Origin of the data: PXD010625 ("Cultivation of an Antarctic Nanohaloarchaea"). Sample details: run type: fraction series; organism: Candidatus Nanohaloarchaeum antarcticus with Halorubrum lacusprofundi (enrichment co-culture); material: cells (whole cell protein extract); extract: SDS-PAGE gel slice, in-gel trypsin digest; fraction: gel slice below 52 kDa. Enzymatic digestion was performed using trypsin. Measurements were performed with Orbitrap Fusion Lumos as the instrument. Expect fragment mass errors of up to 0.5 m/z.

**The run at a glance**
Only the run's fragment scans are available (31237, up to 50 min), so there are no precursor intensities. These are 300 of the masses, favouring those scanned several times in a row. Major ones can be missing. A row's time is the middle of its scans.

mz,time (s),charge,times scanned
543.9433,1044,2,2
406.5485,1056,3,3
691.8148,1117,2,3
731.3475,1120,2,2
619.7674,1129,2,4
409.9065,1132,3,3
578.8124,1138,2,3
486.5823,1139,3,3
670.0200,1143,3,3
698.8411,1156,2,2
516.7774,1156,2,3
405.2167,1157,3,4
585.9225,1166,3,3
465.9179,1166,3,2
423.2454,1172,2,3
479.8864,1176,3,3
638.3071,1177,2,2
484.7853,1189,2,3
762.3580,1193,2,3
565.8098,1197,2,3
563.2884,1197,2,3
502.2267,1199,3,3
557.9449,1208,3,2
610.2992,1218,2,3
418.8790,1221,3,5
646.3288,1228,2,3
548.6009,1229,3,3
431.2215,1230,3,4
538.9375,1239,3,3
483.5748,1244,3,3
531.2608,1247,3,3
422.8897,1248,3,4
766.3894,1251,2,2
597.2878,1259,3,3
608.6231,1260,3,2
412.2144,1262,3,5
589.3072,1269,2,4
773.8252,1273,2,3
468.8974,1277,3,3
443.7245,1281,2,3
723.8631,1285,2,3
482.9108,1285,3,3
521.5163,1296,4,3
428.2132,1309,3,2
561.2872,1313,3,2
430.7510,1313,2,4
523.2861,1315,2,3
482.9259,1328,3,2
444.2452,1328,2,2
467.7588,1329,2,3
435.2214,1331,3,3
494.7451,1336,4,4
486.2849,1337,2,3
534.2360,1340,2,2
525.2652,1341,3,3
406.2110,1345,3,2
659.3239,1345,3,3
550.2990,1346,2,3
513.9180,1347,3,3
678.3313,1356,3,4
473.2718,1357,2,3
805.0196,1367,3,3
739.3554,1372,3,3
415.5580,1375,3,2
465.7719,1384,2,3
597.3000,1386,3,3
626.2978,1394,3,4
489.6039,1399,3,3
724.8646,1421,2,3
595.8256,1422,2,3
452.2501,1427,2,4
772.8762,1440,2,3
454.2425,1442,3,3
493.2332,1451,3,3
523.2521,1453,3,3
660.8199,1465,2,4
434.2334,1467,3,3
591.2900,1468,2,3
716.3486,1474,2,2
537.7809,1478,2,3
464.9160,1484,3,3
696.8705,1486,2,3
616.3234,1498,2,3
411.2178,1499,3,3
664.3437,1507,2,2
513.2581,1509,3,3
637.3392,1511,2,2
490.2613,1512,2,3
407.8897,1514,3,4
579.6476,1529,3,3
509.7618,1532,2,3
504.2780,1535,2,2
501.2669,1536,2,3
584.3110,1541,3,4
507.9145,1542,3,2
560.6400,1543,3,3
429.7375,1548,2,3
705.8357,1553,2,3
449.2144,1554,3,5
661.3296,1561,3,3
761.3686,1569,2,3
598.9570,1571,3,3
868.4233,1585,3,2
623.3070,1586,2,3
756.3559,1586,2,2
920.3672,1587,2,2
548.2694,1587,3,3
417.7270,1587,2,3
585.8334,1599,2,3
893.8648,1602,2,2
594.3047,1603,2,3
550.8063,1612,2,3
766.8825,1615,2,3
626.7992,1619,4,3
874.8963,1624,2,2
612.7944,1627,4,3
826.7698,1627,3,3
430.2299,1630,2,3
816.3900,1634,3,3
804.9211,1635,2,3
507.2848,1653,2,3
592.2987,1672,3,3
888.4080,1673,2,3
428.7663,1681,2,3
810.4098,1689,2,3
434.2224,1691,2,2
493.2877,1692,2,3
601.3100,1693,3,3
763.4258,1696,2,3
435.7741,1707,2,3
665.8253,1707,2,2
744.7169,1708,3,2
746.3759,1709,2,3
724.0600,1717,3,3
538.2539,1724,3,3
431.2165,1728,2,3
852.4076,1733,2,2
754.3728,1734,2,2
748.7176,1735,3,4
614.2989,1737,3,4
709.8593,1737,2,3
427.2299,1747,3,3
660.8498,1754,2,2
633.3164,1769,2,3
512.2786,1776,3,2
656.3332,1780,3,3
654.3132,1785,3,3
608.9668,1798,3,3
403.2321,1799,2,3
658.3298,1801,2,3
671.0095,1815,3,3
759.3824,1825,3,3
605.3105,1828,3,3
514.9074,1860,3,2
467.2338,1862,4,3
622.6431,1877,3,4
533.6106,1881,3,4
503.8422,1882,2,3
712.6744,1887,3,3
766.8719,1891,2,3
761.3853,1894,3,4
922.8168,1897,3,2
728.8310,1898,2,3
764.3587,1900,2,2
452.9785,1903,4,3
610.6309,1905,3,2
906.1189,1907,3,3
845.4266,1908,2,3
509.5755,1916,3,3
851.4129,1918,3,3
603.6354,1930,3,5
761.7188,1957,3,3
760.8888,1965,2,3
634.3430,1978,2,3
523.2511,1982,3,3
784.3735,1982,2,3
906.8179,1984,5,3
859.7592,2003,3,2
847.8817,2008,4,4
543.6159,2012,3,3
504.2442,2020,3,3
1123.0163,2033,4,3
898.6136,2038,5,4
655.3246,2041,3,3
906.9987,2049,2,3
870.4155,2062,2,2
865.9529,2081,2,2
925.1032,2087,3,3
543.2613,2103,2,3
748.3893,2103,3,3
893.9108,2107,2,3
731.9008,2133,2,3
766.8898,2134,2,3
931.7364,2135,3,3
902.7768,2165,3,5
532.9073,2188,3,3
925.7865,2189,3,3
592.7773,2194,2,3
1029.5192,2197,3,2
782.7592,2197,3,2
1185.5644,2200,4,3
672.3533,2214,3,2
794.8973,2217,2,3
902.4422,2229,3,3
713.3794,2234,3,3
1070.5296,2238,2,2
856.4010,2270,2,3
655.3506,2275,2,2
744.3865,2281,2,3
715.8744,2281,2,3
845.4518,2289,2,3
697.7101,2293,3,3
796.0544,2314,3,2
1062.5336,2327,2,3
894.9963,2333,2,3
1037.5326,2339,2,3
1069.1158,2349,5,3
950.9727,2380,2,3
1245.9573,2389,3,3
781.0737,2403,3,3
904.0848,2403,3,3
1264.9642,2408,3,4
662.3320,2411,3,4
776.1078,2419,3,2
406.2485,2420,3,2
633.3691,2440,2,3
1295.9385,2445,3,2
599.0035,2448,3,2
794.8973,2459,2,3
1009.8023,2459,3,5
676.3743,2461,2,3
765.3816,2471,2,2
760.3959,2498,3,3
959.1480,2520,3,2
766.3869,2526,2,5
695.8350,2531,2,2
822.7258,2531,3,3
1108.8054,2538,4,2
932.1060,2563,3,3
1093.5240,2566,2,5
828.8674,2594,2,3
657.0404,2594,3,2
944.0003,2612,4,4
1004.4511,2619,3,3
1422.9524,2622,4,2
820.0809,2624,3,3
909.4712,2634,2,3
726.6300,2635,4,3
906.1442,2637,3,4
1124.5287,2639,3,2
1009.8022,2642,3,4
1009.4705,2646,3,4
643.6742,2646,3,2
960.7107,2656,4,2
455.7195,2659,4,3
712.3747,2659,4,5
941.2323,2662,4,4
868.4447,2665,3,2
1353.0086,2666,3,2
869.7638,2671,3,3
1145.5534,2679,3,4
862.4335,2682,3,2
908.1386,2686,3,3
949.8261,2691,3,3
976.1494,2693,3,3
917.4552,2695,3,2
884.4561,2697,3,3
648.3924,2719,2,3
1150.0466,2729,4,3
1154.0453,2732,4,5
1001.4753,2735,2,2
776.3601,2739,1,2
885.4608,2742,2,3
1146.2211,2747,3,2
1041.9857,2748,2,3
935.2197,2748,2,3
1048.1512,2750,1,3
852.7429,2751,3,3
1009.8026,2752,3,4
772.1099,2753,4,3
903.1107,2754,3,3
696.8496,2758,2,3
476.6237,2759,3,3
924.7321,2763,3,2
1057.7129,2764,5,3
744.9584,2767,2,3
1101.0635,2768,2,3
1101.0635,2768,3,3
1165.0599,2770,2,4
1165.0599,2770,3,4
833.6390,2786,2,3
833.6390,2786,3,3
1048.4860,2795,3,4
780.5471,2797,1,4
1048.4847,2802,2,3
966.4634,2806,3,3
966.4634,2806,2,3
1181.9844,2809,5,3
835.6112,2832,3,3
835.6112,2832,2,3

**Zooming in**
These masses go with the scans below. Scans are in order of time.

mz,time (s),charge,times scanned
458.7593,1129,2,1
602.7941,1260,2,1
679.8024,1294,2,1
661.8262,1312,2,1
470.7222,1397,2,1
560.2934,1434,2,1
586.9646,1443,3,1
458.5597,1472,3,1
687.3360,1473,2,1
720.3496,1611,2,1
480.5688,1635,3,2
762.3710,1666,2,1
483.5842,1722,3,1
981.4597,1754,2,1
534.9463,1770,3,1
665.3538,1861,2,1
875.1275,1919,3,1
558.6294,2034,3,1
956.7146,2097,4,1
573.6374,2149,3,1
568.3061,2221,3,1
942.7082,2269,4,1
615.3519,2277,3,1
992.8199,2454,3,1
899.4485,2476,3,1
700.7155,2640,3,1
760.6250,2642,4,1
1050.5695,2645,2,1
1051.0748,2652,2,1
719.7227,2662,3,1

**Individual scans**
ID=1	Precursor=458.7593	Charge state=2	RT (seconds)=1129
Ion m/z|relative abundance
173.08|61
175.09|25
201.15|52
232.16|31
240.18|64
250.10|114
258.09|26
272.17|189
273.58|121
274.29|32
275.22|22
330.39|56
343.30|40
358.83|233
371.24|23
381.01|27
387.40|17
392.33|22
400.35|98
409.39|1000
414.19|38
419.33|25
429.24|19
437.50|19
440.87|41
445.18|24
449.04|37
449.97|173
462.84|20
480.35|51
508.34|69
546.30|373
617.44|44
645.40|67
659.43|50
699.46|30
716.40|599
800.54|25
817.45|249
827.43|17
Identified fragments: 175.09 = y1, 272.17 = y2, 546.30 = y4, 273.58 = y4 2+, 659.43 = y5, 330.39 = y5 2+, 716.40 = y6, 358.83 = y6 2+, 817.45 = y7, 201.15 = b2, 258.09 = b3, 371.24 = b4, 508.34 = b5, 645.40 = b6, 699.46 = y6-NH3, 400.35 = y7-H2O 2+, 240.18 = b3-H2O, 173.08 = a2, 343.30 = a4, 480.35 = a5, 617.44 = a6, 409.39 = y3 or y7 2+, 449.97 = precursor-H2O 2+
Call: VTGLHHPR - 99%

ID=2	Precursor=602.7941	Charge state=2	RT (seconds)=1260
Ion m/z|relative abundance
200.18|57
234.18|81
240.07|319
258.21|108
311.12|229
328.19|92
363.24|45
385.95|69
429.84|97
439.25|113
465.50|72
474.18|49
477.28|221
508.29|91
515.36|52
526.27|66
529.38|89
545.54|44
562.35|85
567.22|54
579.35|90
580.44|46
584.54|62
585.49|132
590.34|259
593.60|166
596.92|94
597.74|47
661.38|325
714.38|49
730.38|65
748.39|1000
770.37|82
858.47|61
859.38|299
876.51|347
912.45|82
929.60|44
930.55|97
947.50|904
Identified fragments: 234.18 = y2, 363.24 = y3, 477.28 = y4, 590.34 = y5, 661.38 = y6, 748.39 = y7, 876.51 = y8, 947.50 = y9, 474.18 = y9 2+, 258.21 = b2, 730.38 = y7-H2O, 858.47 = y8-H2O, 859.38 = y8-NH3, 429.84 = y8-H2O 2+, 929.60 = y9-H2O, 930.55 = y9-NH3, 529.38 = y10-H2O 2+, 240.07 = b2-H2O, 311.12 = b3-H2O, 439.25 = b4-H2O, 526.27 = b5-H2O
Call: EQAQSALNESK - 99%

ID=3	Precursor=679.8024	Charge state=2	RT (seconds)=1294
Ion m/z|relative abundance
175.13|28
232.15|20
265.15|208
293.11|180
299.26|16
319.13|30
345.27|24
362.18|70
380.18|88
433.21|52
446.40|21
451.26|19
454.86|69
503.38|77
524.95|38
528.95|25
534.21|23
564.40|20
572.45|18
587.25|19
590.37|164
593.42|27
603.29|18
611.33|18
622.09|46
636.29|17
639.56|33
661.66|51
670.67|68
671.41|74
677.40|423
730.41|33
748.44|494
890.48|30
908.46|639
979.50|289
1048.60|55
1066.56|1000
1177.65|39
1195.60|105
Identified fragments: 175.13 = y1, 345.27 = y3, 446.40 = y4, 503.38 = y5, 590.37 = y6, 677.40 = y7, 748.44 = y8, 908.46 = y9, 454.86 = y9 2+, 979.50 = y10, 1066.56 = y11, 1195.60 = y12, 293.11 = b2, 380.18 = b3, 451.26 = b4, 611.33 = b5, 572.45 = y6-H2O, 730.41 = y8-H2O, 890.48 = y9-H2O, 1048.60 = y11-H2O, 524.95 = y11-H2O 2+, 1177.65 = y12-H2O, 362.18 = b3-H2O, 433.21 = b4-H2O, 265.15 = a2
Call: YESAC(+57.02)ASSGTAVR - 99%

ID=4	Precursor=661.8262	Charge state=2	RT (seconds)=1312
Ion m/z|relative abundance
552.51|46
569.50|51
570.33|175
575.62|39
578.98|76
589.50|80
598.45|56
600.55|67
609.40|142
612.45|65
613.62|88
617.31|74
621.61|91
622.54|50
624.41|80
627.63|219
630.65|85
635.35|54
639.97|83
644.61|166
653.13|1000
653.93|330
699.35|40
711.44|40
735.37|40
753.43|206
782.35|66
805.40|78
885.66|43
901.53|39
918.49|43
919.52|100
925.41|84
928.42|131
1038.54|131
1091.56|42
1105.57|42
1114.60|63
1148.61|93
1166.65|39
Identified fragments: 624.41 = y5, 753.43 = y6, 925.41 = y8, 1038.54 = y9, 570.33 = b5, 699.35 = b6, 928.42 = b8, 1091.56 = b9, 1148.61 = b10, 735.37 = y6-H2O, 782.35 = b7-H2O, 653.13 = precursor-H2O 2+
Call: QRIGDETQYGR - 99%

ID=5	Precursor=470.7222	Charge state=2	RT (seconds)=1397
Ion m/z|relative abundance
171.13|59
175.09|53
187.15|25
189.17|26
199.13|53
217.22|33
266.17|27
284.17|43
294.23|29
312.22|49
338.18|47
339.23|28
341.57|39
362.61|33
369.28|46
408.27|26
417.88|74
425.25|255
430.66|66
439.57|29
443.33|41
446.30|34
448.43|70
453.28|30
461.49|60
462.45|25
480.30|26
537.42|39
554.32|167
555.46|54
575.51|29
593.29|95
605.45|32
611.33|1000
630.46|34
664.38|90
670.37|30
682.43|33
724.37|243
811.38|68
Identified fragments: 175.09 = y1, 338.18 = y2, 425.25 = y3, 554.32 = y4, 611.33 = y5, 724.37 = y6, 811.38 = y7, 217.22 = b2, 408.27 = y3-NH3, 593.29 = y5-H2O, 199.13 = b2-H2O, 312.22 = b3-H2O, 369.28 = b4-H2O, 189.17 = a2, 555.46 = y4 iso1
Call: ESIGESYR - 99%

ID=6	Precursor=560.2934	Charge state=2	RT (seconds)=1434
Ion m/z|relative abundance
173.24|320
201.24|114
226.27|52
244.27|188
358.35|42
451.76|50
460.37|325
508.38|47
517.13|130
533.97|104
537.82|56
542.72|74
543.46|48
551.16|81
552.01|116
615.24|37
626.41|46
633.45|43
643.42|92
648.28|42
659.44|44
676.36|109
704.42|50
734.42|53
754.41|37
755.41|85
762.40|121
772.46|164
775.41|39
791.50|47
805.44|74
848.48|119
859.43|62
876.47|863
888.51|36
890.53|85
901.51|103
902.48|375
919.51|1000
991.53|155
Identified fragments: 244.27 = y2, 358.35 = y3, 643.42 = y5, 772.46 = y6, 919.51 = y7, 460.37 = y7 2+, 517.13 = y8 2+, 201.24 = b2, 633.45 = b5, 762.40 = b6, 876.47 = b7, 226.27 = y2-H2O, 626.41 = y5-NH3, 754.41 = y6-H2O, 755.41 = y6-NH3, 901.51 = y7-H2O, 902.48 = y7-NH3, 615.24 = b5-H2O, 859.43 = b7-NH3, 173.24 = a2, 734.42 = a6, 848.48 = a7, 551.16 = precursor-H2O 2+
Call: SIFERENPK - 95%

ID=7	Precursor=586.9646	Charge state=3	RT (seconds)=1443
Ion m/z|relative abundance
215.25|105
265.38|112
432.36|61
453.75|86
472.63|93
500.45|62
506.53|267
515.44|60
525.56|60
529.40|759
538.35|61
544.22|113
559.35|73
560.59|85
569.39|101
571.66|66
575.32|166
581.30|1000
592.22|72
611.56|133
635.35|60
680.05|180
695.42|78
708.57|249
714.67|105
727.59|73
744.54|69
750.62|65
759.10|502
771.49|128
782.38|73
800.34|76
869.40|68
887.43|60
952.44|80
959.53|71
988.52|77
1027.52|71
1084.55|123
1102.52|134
Identified fragments: 432.36 = y4, 529.40 = y5, 265.38 = y5 2+, 714.67 = y7, 771.49 = y8, 959.53 = y10, 611.56 = y12 2+, 680.05 = y13 2+, 453.75 = y13 3+, 708.57 = y14 2+, 472.63 = y14 3+, 759.10 = y15 2+, 506.53 = y15 3+, 544.22 = y16 3+, 538.35 = b5, 800.34 = b7, 887.43 = b8, 988.52 = b9, 1102.52 = b11, 635.35 = b6-H2O, 782.38 = b7-H2O, 869.40 = b8-H2O, 1027.52 = b10-H2O, 1084.55 = b11-H2O, 215.25 = a2, 581.30 = precursor-H2O 3+
Call: ELTGHDFSTGGKPGVTR - 95%

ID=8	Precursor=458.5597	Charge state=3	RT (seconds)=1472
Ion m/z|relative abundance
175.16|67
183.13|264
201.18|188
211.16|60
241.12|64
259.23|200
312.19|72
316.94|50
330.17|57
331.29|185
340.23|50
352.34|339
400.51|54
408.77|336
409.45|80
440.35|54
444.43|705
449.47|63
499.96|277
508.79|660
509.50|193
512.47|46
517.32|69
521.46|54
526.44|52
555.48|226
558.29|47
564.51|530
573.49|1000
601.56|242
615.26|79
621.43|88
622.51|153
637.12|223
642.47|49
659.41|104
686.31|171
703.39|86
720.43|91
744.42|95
Identified fragments: 175.16 = y1, 331.29 = y2, 517.32 = y4, 259.23 = y4 2+, 703.39 = y6, 352.34 = y6 2+, 408.77 = y7 2+, 444.43 = y8 2+, 508.79 = y9 2+, 573.49 = y10 2+, 558.29 = b5, 615.26 = y5-NH3, 686.31 = y6-NH3, 499.96 = y9-H2O 2+, 564.51 = y10-H2O 2+, 211.16 = b2-H2O, 340.23 = b3-H2O, 201.18 = a2, 330.17 = a3
Call: EVEEAIADADRR - 99%

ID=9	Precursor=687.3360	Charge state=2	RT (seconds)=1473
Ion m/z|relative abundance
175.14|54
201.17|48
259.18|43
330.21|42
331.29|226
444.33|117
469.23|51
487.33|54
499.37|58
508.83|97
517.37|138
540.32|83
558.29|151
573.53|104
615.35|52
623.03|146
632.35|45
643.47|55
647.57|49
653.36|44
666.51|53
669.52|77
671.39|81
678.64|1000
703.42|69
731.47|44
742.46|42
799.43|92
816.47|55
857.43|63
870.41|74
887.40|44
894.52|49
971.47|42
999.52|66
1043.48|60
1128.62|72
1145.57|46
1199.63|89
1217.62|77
Same neutral mass as scan 8, in a different charge state and at about the same time. The peaks in common include scan 8's b5, y1, y2, y4, y6, y8 2+, y9 2+ and y10 2+.
Identified fragments: 175.14 = y1, 331.29 = y2, 517.37 = y4, 632.35 = y5, 703.42 = y6, 816.47 = y7, 887.40 = y8, 444.33 = y8 2+, 508.83 = y9 2+, 1145.57 = y10, 573.53 = y10 2+, 623.03 = y11 2+, 487.33 = b4, 558.29 = b5, 671.39 = b6, 742.46 = b7, 857.43 = b8, 1043.48 = b10, 1199.63 = b11, 499.37 = y4-H2O, 615.35 = y5-NH3, 799.43 = y7-NH3, 870.41 = y8-NH3, 999.52 = y9-NH3, 1128.62 = y10-NH3, 469.23 = b4-H2O, 540.32 = b5-H2O, 653.36 = b6-H2O, 201.17 = a2, 330.21 = a3, 643.47 = a6, 678.64 = precursor-H2O 2+
Call: EVEEAIADADRR - 99%

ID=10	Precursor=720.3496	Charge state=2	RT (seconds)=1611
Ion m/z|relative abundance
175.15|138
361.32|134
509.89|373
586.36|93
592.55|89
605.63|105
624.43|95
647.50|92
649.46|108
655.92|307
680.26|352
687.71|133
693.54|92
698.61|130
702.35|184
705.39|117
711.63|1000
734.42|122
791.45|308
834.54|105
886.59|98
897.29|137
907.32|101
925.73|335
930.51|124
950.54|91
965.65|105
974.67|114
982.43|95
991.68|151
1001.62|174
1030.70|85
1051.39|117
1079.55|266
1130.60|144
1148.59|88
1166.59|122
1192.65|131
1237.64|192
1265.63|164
Identified fragments: 175.15 = y1, 361.32 = y3, 734.42 = y6, 791.45 = y7, 509.89 = y9 2+, 655.92 = y11 2+, 649.46 = b5, 950.54 = b8, 1079.55 = b9, 1166.59 = b10, 1265.63 = b11, 930.51 = y8-NH3, 1001.62 = y9-NH3, 1130.60 = y10-NH3, 1148.59 = b10-H2O, 1237.64 = a11, 711.63 = precursor-H2O 2+
Call: EYEARGPFESVR - 99%

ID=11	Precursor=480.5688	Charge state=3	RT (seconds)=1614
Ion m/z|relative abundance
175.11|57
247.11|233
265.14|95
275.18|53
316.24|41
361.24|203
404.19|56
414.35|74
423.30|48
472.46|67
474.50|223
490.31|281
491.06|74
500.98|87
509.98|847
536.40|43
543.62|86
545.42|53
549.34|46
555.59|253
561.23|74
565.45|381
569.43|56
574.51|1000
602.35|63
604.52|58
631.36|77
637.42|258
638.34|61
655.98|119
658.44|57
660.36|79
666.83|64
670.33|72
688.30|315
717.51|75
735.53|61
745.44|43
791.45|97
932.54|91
Same neutral mass as scan 10, at another charge and at about the same time. Shared peaks include that scan's y1, y3, y7, y9 2+ and y11 2+.
Identified fragments: 175.11 = y1, 361.24 = y3, 490.31 = y4, 637.42 = y5, 791.45 = y7, 474.50 = y8 2+, 509.98 = y9 2+, 574.51 = y10 2+, 655.98 = y11 2+, 247.11 = b4 2+, 500.98 = y9-H2O 2+, 565.45 = y10-H2O 2+, 275.18 = b2-H2O, 404.19 = b3-H2O, 631.36 = b5-H2O, 688.30 = b6-H2O, 932.54 = b8-H2O, 265.14 = a2, 638.34 = y5 iso1
Call: EYEARGPFESVR - 99%

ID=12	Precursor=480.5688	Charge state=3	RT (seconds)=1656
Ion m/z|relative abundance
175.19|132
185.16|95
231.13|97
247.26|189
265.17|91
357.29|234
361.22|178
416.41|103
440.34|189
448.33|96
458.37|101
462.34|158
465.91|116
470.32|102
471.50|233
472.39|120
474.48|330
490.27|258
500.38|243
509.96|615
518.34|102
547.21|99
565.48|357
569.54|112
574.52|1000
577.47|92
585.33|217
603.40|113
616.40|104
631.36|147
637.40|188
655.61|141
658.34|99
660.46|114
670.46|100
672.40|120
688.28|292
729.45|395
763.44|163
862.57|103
The same precursor as scan 11. Shared peaks include that scan's y1, y3, y4, y5, y8 2+, y9 2+ and y10 2+.
Identified fragments: 175.19 = y1, 361.22 = y3, 490.27 = y4, 637.40 = y5, 474.48 = y8 2+, 509.96 = y9 2+, 574.52 = y10 2+, 565.48 = y10-H2O 2+, 631.36 = b5-H2O, 265.17 = a2
Call: EYEARGPFESVR - 99%

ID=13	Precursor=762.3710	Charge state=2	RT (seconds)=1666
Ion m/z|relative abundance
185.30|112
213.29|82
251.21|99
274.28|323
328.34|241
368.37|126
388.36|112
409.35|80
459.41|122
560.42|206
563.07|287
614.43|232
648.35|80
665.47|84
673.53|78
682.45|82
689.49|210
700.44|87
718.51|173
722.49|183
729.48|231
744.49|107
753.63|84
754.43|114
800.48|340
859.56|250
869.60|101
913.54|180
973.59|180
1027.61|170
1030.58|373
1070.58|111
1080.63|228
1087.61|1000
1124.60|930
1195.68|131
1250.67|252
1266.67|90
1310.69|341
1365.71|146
Identified fragments: 388.36 = y3, 459.41 = y4, 560.42 = y5, 689.49 = y6, 859.56 = y8, 973.59 = y9, 1030.58 = y10, 1087.61 = y11, 1250.67 = y12, 1365.71 = y13, 274.28 = b3, 1070.58 = y11-NH3, 648.35 = b7-NH3, 409.35 = a4, 753.63 = precursor-H2O 2+
Call: SADYGGNVAETALQK - 99%

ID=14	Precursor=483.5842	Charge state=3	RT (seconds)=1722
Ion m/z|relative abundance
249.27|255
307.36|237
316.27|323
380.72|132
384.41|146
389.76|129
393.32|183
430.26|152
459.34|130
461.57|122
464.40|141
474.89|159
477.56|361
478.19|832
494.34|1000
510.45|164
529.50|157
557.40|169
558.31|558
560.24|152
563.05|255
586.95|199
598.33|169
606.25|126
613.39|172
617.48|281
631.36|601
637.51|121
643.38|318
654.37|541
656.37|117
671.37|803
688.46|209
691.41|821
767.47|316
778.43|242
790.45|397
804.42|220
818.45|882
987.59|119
Identified fragments: 393.32 = y3, 494.34 = y4, 631.36 = y5, 316.27 = y5 2+, 778.43 = y6, 389.76 = y6 2+, 474.89 = y8 2+, 510.45 = y9 2+, 430.26 = b4, 558.31 = b6, 671.37 = b7, 818.45 = b8, 613.39 = y5-H2O, 380.72 = y6-H2O 2+
Call: GRTDAGLFHTAFR - 99%

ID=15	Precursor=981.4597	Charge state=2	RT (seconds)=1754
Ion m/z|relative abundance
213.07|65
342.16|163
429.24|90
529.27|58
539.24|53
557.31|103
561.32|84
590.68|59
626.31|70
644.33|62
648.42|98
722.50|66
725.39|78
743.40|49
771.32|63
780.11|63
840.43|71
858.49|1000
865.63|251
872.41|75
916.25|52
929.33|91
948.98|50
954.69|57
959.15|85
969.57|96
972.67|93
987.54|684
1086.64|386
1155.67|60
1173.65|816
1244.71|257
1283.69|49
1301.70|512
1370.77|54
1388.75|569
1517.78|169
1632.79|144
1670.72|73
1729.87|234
Identified fragments: 561.32 = y5, 648.42 = y6, 858.49 = y8, 987.54 = y9, 1086.64 = y10, 1173.65 = y11, 1244.71 = y12, 1301.70 = y13, 1388.75 = y14, 1517.78 = y15, 1632.79 = y16, 1729.87 = y17, 865.63 = y17 2+, 916.25 = y18 2+, 743.40 = y7-H2O, 840.43 = y8-H2O, 969.57 = y9-H2O, 1155.67 = y11-H2O, 1283.69 = y13-H2O, 1370.77 = y14-H2O, 557.31 = b5-NH3, 644.33 = b6-NH3, 771.32 = b8-H2O, 1670.72 = b17-H2O, 972.67 = precursor-H2O 2+
Call: MTPDESGASVEPLSGETVR - 99%

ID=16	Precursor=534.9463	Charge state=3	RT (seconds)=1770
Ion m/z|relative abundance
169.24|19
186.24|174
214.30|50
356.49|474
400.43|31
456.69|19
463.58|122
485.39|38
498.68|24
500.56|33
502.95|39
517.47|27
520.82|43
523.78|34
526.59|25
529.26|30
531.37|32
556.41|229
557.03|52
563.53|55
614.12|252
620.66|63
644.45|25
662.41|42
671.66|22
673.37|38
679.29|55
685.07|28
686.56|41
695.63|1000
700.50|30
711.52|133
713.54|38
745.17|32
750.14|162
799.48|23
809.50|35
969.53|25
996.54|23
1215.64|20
Identified fragments: 711.52 = y6, 356.49 = y6 2+, 463.58 = y8 2+, 520.82 = y9 2+, 556.41 = y10 2+, 614.12 = y11 2+, 695.63 = y12 2+, 745.17 = y13 2+, 214.30 = b2, 563.53 = b5, 686.56 = y12-H2O 2+, 186.24 = a2, 529.26 = precursor-H2O 3+
Call: NVYDADVDPVALRR - 99%

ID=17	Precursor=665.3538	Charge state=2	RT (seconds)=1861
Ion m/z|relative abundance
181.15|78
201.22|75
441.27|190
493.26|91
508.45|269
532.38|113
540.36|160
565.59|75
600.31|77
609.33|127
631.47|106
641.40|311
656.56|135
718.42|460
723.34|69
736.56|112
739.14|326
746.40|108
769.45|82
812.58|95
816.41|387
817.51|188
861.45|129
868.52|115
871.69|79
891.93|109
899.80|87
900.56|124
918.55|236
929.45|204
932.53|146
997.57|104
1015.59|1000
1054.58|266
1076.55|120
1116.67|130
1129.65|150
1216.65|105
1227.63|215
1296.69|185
Identified fragments: 532.38 = y4, 631.47 = y5, 718.42 = y6, 817.51 = y7, 918.55 = y8, 1015.59 = y9, 508.45 = y9 2+, 1129.65 = y10, 565.59 = y10 2+, 1216.65 = y11, 201.22 = b2, 900.56 = y8-H2O, 997.57 = y9-H2O, 656.56 = precursor-H2O 2+
Call: LSNPTVSVLEDR - 99%

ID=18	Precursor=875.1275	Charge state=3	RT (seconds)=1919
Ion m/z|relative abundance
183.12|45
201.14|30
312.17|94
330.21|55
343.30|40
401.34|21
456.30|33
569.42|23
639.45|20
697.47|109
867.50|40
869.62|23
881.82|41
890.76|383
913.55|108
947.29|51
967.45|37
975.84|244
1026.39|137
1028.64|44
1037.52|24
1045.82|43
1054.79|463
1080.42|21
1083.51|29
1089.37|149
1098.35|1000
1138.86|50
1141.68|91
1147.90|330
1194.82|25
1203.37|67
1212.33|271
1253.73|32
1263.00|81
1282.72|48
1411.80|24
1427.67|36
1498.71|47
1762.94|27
Identified fragments: 343.30 = y3, 456.30 = y4, 569.42 = y5, 697.47 = y6, 913.55 = y8, 1028.64 = y9, 1141.68 = y10, 1427.67 = y13, 890.76 = y16 2+, 947.29 = y17 2+, 975.84 = y18 2+, 1026.39 = y19 2+, 1054.79 = y20 2+, 1098.35 = y21 2+, 1147.90 = y22 2+, 1212.33 = y23 2+, 1263.00 = y24 2+, 201.14 = b2, 330.21 = b3, 1253.73 = b13, 1762.94 = y16-NH3, 1045.82 = y20-H2O 2+, 1089.37 = y21-H2O 2+, 1138.86 = y22-H2O 2+, 1203.37 = y23-H2O 2+, 183.12 = b2-H2O, 312.17 = b3-H2O, 401.34 = a4
Call: VTEVSGTGIPVRGNDIDTDQIIPAR - 99%

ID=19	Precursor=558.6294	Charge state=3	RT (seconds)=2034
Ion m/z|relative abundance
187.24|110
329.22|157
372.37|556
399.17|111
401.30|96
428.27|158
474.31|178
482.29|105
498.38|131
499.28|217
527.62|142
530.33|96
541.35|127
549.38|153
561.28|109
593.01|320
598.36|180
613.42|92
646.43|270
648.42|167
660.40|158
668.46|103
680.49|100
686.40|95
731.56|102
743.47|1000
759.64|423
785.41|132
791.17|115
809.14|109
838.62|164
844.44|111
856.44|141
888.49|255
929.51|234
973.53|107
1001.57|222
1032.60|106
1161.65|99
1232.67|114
Identified fragments: 646.43 = y6, 743.47 = y7, 372.37 = y7 2+, 929.51 = y9, 329.22 = b3, 428.27 = b4, 598.36 = b6, 541.35 = y5-H2O, 785.41 = b8-NH3, 549.38 = b11-H2O 2+
Call: VNDVVAFGEPSVDVVK - 90%

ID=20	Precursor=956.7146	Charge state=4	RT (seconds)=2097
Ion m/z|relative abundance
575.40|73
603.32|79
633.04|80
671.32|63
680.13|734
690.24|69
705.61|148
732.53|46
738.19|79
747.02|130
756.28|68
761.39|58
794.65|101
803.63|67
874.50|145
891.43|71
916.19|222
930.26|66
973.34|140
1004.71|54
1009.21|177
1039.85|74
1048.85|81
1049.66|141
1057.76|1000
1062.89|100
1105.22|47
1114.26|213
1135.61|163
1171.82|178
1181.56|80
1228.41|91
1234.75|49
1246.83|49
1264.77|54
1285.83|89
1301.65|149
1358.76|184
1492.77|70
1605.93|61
Identified fragments: 1358.76 = y12, 680.13 = y12 2+, 794.65 = y14 2+, 916.19 = y16 2+, 973.34 = y17 2+, 1009.21 = y18 2+, 1057.76 = y19 2+, 705.61 = y19 3+, 1114.26 = y20 2+, 1171.82 = y21 2+, 1228.41 = y22 2+, 1285.83 = y23 2+, 1039.85 = y28 3+, 1105.22 = y20-H2O 2+, 690.24 = b6-H2O, 1048.85 = y19-H2O 2+ or y19-NH3 2+
Call: VTD(+57.02)MGFSALKFDLDLPADNENDPYNGRLNNAAIR - 10% or (+57.02)-VTDMGFSALKFDLDLPADNENDPYNGRLNNAAIR - 10% or VTDM(+57.02)GFSALKFDLDLPADNENDPYNGRLNNAAIR - 10% or VTDMGFSALKFD(+57.02)LDLPADNENDPYNGRLNNAAIR - 5%

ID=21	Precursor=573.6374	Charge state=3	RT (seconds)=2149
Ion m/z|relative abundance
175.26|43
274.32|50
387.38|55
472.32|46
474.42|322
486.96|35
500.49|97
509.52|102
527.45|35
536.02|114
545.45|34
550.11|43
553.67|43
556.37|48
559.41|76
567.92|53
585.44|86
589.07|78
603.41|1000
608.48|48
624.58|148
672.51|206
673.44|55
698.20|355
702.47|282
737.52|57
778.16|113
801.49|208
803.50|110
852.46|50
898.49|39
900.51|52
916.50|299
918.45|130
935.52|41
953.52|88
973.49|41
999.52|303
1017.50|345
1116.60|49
Identified fragments: 175.26 = y1, 274.32 = y2, 387.38 = y3, 474.42 = y4, 603.41 = y5, 702.47 = y6, 803.50 = y7, 918.45 = y8, 624.58 = y11 2+, 472.32 = b4, 559.41 = b5, 672.51 = b6, 801.49 = b7, 916.50 = b8, 1017.50 = b9, 509.52 = b9 2+, 1116.60 = b10, 585.44 = y5-H2O, 900.51 = y8-H2O, 898.49 = b8-H2O, 999.52 = b9-H2O, 500.49 = b9-H2O 2+, 567.92 = precursor-H2O 3+, 673.44 = b6 iso1
Call: KPM(+15.99)VSLEDTVESLVR - 99%

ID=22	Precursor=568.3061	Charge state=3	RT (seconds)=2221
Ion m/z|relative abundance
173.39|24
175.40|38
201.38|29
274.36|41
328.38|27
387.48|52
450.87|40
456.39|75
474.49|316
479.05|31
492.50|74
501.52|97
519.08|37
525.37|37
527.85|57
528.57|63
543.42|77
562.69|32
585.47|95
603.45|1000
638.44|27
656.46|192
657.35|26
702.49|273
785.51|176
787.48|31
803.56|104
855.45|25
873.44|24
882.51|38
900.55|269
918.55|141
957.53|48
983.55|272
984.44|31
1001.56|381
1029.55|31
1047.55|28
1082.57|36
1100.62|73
Against scan 21, the neutral mass is about 15.99 Da lighter. Recurring here: that scan's y2, y3, y4, y5, y6, y7 and y8. Shifted by that mass: that scan's b5 to 543.42, b6 to 656.46, b7 to 785.51, b8 to 900.55, b9 to 1001.56.
Identified fragments: 274.36 = y2, 387.48 = y3, 474.49 = y4, 603.45 = y5, 702.49 = y6, 803.56 = y7, 918.55 = y8, 1047.55 = y9, 543.42 = b5, 656.46 = b6, 785.51 = b7, 900.55 = b8, 1001.56 = b9, 501.52 = b9 2+, 1100.62 = b10, 585.47 = y5-H2O, 525.37 = b5-H2O, 638.44 = b6-H2O, 882.51 = b8-H2O, 983.55 = b9-H2O, 492.50 = b9-H2O 2+, 1082.57 = b10-H2O, 657.35 = b6 iso1, 984.44 = b9-H2O iso1
Call: KPMVSLEDTVESLVR - 99%

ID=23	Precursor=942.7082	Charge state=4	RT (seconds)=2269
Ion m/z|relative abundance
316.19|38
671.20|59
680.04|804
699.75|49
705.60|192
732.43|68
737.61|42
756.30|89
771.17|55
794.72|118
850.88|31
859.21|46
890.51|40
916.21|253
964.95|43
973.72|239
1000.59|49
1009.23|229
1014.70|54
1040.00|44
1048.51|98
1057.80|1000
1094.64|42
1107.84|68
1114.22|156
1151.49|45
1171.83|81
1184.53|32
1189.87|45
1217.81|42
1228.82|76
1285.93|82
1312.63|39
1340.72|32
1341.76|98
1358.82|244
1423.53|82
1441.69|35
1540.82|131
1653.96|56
Identified fragments: 1358.82 = y12, 680.04 = y12 2+, 794.72 = y14 2+, 859.21 = y15 2+, 916.21 = y16 2+, 973.72 = y17 2+, 1009.23 = y18 2+, 1057.80 = y19 2+, 705.60 = y19 3+, 1114.22 = y20 2+, 1171.83 = y21 2+, 1285.93 = y23 2+, 1423.53 = y25 2+, 1151.49 = y31 3+, 1189.87 = y32 3+, 316.19 = b3, 1312.63 = b12, 1540.82 = b14, 771.17 = b14 2+, 1653.96 = b15, 1340.72 = y12-H2O, 1341.76 = y12-NH3, 1048.51 = y19-H2O 2+
Call: VTDMGFSALKFDLDLPADNENDPYNGRLNNAAIR selected as M+1 - 65% or VTDMGFSALKFDLDLPADNEN(+0.98)DPYNGRLNNAAIR - 15% or VTDMGFSALKFDLDLPADN(+0.98)ENDPYNGRLNNAAIR - 10%

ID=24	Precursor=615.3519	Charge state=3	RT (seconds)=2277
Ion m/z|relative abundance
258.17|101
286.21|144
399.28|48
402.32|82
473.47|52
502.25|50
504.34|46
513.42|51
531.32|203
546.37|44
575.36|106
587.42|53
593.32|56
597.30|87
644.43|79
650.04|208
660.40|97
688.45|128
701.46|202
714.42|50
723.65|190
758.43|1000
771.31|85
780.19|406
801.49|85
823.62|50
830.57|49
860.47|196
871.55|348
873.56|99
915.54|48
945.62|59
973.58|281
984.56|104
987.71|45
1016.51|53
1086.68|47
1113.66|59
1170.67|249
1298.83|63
Identified fragments: 402.32 = y3, 531.32 = y4, 644.43 = y5, 701.46 = y6, 758.43 = y7, 871.55 = y8, 984.56 = y9, 1113.66 = y10, 1170.67 = y11, 1298.83 = y12, 650.04 = y12 2+, 723.65 = y13 2+, 780.19 = y14 2+, 286.21 = b2, 399.28 = b3, 546.37 = b4, 860.47 = b7, 973.58 = b8, 1086.68 = b9, 513.42 = y4-H2O, 258.17 = a2
Call: VWIFKGEILGGLEQVR - 99%

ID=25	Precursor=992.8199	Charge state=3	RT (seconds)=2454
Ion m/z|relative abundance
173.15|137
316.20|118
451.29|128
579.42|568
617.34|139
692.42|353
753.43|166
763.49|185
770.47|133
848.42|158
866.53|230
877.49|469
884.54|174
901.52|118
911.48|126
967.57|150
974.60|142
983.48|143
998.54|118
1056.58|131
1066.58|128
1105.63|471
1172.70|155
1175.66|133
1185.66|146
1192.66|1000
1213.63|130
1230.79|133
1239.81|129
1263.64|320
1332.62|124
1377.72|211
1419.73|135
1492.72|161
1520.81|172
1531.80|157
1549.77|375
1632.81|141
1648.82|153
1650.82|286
Identified fragments: 451.29 = y3, 579.42 = y5, 692.42 = y6, 763.49 = y7, 877.49 = y8, 1105.63 = y10, 1192.66 = y11, 1263.64 = y12, 1377.72 = y13, 1492.72 = y14, 1549.77 = y15, 1650.82 = y16, 316.20 = b3, 884.54 = b9, 1213.63 = b12, 974.60 = y9-H2O, 1175.66 = y11-NH3, 1531.80 = y15-H2O, 1632.81 = y16-H2O, 753.43 = b8-H2O, 866.53 = b9-H2O, 967.57 = b10-H2O, 1066.58 = b11-H2O, 848.42 = b17-H2O 2+, 173.15 = a2, 1056.58 = a11, 1185.66 = a12
Call: TVDAGPETITVELTGDNASIDNAIGAFER - 99%

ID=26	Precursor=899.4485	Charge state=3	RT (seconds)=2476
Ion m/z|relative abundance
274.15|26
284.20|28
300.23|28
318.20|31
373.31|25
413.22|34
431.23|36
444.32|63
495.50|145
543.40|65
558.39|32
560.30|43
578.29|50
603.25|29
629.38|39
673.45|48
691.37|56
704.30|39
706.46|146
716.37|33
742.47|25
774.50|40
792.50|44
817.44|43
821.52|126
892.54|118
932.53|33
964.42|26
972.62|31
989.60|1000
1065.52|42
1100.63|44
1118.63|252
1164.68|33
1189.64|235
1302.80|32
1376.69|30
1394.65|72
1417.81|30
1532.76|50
Identified fragments: 274.15 = y2, 373.31 = y3, 444.32 = y4, 543.40 = y5, 706.46 = y6, 821.52 = y7, 892.54 = y8, 989.60 = y9, 495.50 = y9 2+, 1118.63 = y10, 1189.64 = y11, 1302.80 = y12, 1417.81 = y13, 1532.76 = y14, 318.20 = b3, 431.23 = b4, 578.29 = b5, 691.37 = b6, 792.50 = b7, 1065.52 = b10, 1164.68 = b11, 1394.65 = b13, 972.62 = y9-NH3, 1100.63 = y10-H2O, 300.23 = b3-H2O, 413.22 = b4-H2O, 560.30 = b5-H2O, 673.45 = b6-H2O, 774.50 = b7-H2O, 932.53 = b9-H2O, 1376.69 = b13-H2O
Call: TDTLFLTSADVDDLAEPADYVAVVR - 99%

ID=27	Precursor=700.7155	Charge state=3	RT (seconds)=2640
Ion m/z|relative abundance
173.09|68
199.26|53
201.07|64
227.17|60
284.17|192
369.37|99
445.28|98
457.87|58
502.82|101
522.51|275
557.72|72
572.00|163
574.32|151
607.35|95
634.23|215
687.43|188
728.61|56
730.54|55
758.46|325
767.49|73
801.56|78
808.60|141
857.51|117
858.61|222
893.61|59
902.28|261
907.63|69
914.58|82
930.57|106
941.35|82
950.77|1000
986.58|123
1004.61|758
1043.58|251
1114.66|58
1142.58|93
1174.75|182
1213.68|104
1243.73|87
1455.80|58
Identified fragments: 445.28 = y4, 574.32 = y5, 687.43 = y6, 758.46 = y7, 857.51 = y8, 986.58 = y9, 858.61 = y15 2+, 902.28 = y16 2+, 950.77 = y17 2+, 634.23 = y17 3+, 201.07 = b2, 1114.66 = b10, 557.72 = b10 2+, 1243.73 = b11, 173.09 = a2
Call: AEPSVIRDVFEVAIELGQK - 99%

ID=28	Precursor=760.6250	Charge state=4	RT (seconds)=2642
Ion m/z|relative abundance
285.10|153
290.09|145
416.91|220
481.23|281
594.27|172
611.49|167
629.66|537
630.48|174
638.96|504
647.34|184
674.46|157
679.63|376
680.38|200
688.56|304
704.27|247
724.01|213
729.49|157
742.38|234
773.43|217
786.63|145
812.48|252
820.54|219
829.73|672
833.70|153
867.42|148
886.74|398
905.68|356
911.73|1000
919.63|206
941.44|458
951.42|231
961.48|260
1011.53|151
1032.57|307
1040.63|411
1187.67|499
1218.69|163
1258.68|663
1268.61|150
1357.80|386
Identified fragments: 285.10 = y2, 812.48 = y7, 941.44 = y8, 1040.63 = y9, 1187.67 = y10, 594.27 = y10 2+, 1258.68 = y11, 1357.80 = y12, 679.63 = y12 2+, 786.63 = y14 2+, 829.73 = y15 2+, 886.74 = y16 2+, 951.42 = y17 2+, 911.73 = y26 3+, 1011.53 = b11, 1268.61 = b13, 290.09 = b3-H2O
Call: GSYPGGHGIGQQELSDVVAFVESQIAKHE - 90%

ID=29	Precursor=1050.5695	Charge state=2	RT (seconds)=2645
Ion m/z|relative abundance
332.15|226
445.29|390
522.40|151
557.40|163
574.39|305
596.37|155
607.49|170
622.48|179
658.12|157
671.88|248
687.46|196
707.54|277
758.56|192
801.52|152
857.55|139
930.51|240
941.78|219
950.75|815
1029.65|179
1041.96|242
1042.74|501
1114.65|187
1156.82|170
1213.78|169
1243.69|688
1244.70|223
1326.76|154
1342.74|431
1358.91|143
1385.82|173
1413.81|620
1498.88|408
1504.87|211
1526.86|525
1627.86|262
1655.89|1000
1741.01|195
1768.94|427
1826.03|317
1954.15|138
Same neutral mass as scan 27, in a different charge state and at about the same time. The peaks in common include scan 27's b10, b11, y4, y5, y6, y7, y8 and y17 2+.
Identified fragments: 332.15 = y3, 445.29 = y4, 574.39 = y5, 687.46 = y6, 758.56 = y7, 857.55 = y8, 950.75 = y17 2+, 1114.65 = b10, 1243.69 = b11, 622.48 = b11 2+, 1342.74 = b12, 671.88 = b12 2+, 1413.81 = b13, 707.54 = b13 2+, 1526.86 = b14, 1655.89 = b15, 1768.94 = b16, 1826.03 = b17, 1954.15 = b18, 557.40 = y5-NH3, 941.78 = y17-H2O 2+, 1385.82 = a13, 1498.88 = a14, 1627.86 = a15, 1741.01 = a16, 1244.70 = b11 iso1
Call: AEPSVIRDVFEVAIELGQK - 99%

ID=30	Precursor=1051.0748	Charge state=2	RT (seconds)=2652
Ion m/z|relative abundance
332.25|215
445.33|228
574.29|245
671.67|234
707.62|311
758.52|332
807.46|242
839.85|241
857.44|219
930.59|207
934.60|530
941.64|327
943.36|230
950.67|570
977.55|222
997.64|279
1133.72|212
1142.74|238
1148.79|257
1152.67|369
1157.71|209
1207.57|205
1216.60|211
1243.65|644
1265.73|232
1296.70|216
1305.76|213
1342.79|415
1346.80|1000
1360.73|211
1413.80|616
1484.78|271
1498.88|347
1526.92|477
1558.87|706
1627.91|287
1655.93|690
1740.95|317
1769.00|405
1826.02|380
Identified fragments: 332.25 = y3, 445.33 = y4, 574.29 = y5, 758.52 = y7, 857.44 = y8, 1133.72 = y10, 950.67 = y17 2+, 1243.65 = b11, 1342.79 = b12, 1413.80 = b13, 707.62 = b13 2+, 1526.92 = b14, 1655.93 = b15, 1769.00 = b16, 1826.02 = b17, 977.55 = b18 2+, 1627.91 = a15
Call: AEPSVIRDVFEVAIELGQK selected as M+1 - 99%

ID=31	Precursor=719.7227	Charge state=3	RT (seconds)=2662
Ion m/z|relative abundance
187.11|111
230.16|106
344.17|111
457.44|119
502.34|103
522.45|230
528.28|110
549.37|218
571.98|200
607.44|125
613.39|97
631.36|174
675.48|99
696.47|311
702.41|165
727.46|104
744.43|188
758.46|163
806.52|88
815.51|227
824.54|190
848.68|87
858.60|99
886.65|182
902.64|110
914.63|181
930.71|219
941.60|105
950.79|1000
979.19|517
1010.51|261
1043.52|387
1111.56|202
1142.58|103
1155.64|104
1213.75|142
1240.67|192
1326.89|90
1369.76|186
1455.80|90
Identified fragments: 502.34 = y4, 631.36 = y5, 744.43 = y6, 815.51 = y7, 914.63 = y8, 522.45 = y9 2+, 930.71 = y16 2+, 979.19 = y17 2+, 696.47 = y18 3+, 187.11 = y1-NH3, 727.46 = y6-NH3, 613.39 = y5-H2O or b11-H2O 2+, 1043.52 = y9 or y18 2+
Call: AEPSVIRDVFEVAIELGQK(+57.02) - 40% or AEPSVIRDVFEVAIE(+57.02)LGQK - 20%

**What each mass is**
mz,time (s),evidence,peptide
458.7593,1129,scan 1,VTGLHHPR
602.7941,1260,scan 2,EQAQSALNESK
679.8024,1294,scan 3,YESAC(+57.02)ASSGTAVR
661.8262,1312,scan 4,QRIGDETQYGR
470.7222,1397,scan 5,ESIGESYR
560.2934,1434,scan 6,SIFERENPK
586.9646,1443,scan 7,ELTGHDFSTGGKPGVTR
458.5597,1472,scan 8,EVEEAIADADRR
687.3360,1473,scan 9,EVEEAIADADRR
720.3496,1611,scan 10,EYEARGPFESVR
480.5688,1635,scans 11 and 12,EYEARGPFESVR
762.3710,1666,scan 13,SADYGGNVAETALQK
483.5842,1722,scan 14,GRTDAGLFHTAFR
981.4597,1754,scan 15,MTPDESGASVEPLSGETVR
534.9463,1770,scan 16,NVYDADVDPVALRR
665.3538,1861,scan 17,LSNPTVSVLEDR
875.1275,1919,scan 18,VTEVSGTGIPVRGNDIDTDQIIPAR
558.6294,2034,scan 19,VNDVVAFGEPSVDVVK
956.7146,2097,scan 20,VTD(+57.02)MGFSALKFDLDLPADNENDPYNGRLNNAAIR (only a guess)
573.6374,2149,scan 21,KPM(+15.99)VSLEDTVESLVR
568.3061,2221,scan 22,KPMVSLEDTVESLVR
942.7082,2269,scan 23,VTDMGFSALKFDLDLPADNENDPYNGRLNNAAIR selected as M+1 (uncertain)
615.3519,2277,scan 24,VWIFKGEILGGLEQVR
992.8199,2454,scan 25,TVDAGPETITVELTGDNASIDNAIGAFER
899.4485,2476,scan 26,TDTLFLTSADVDDLAEPADYVAVVR
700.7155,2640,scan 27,AEPSVIRDVFEVAIELGQK
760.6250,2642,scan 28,GSYPGGHGIGQQELSDVVAFVESQIAKHE
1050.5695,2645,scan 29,AEPSVIRDVFEVAIELGQK
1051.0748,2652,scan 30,AEPSVIRDVFEVAIELGQK selected as M+1
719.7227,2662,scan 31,AEPSVIRDVFEVAIELGQK(+57.02) (only a guess)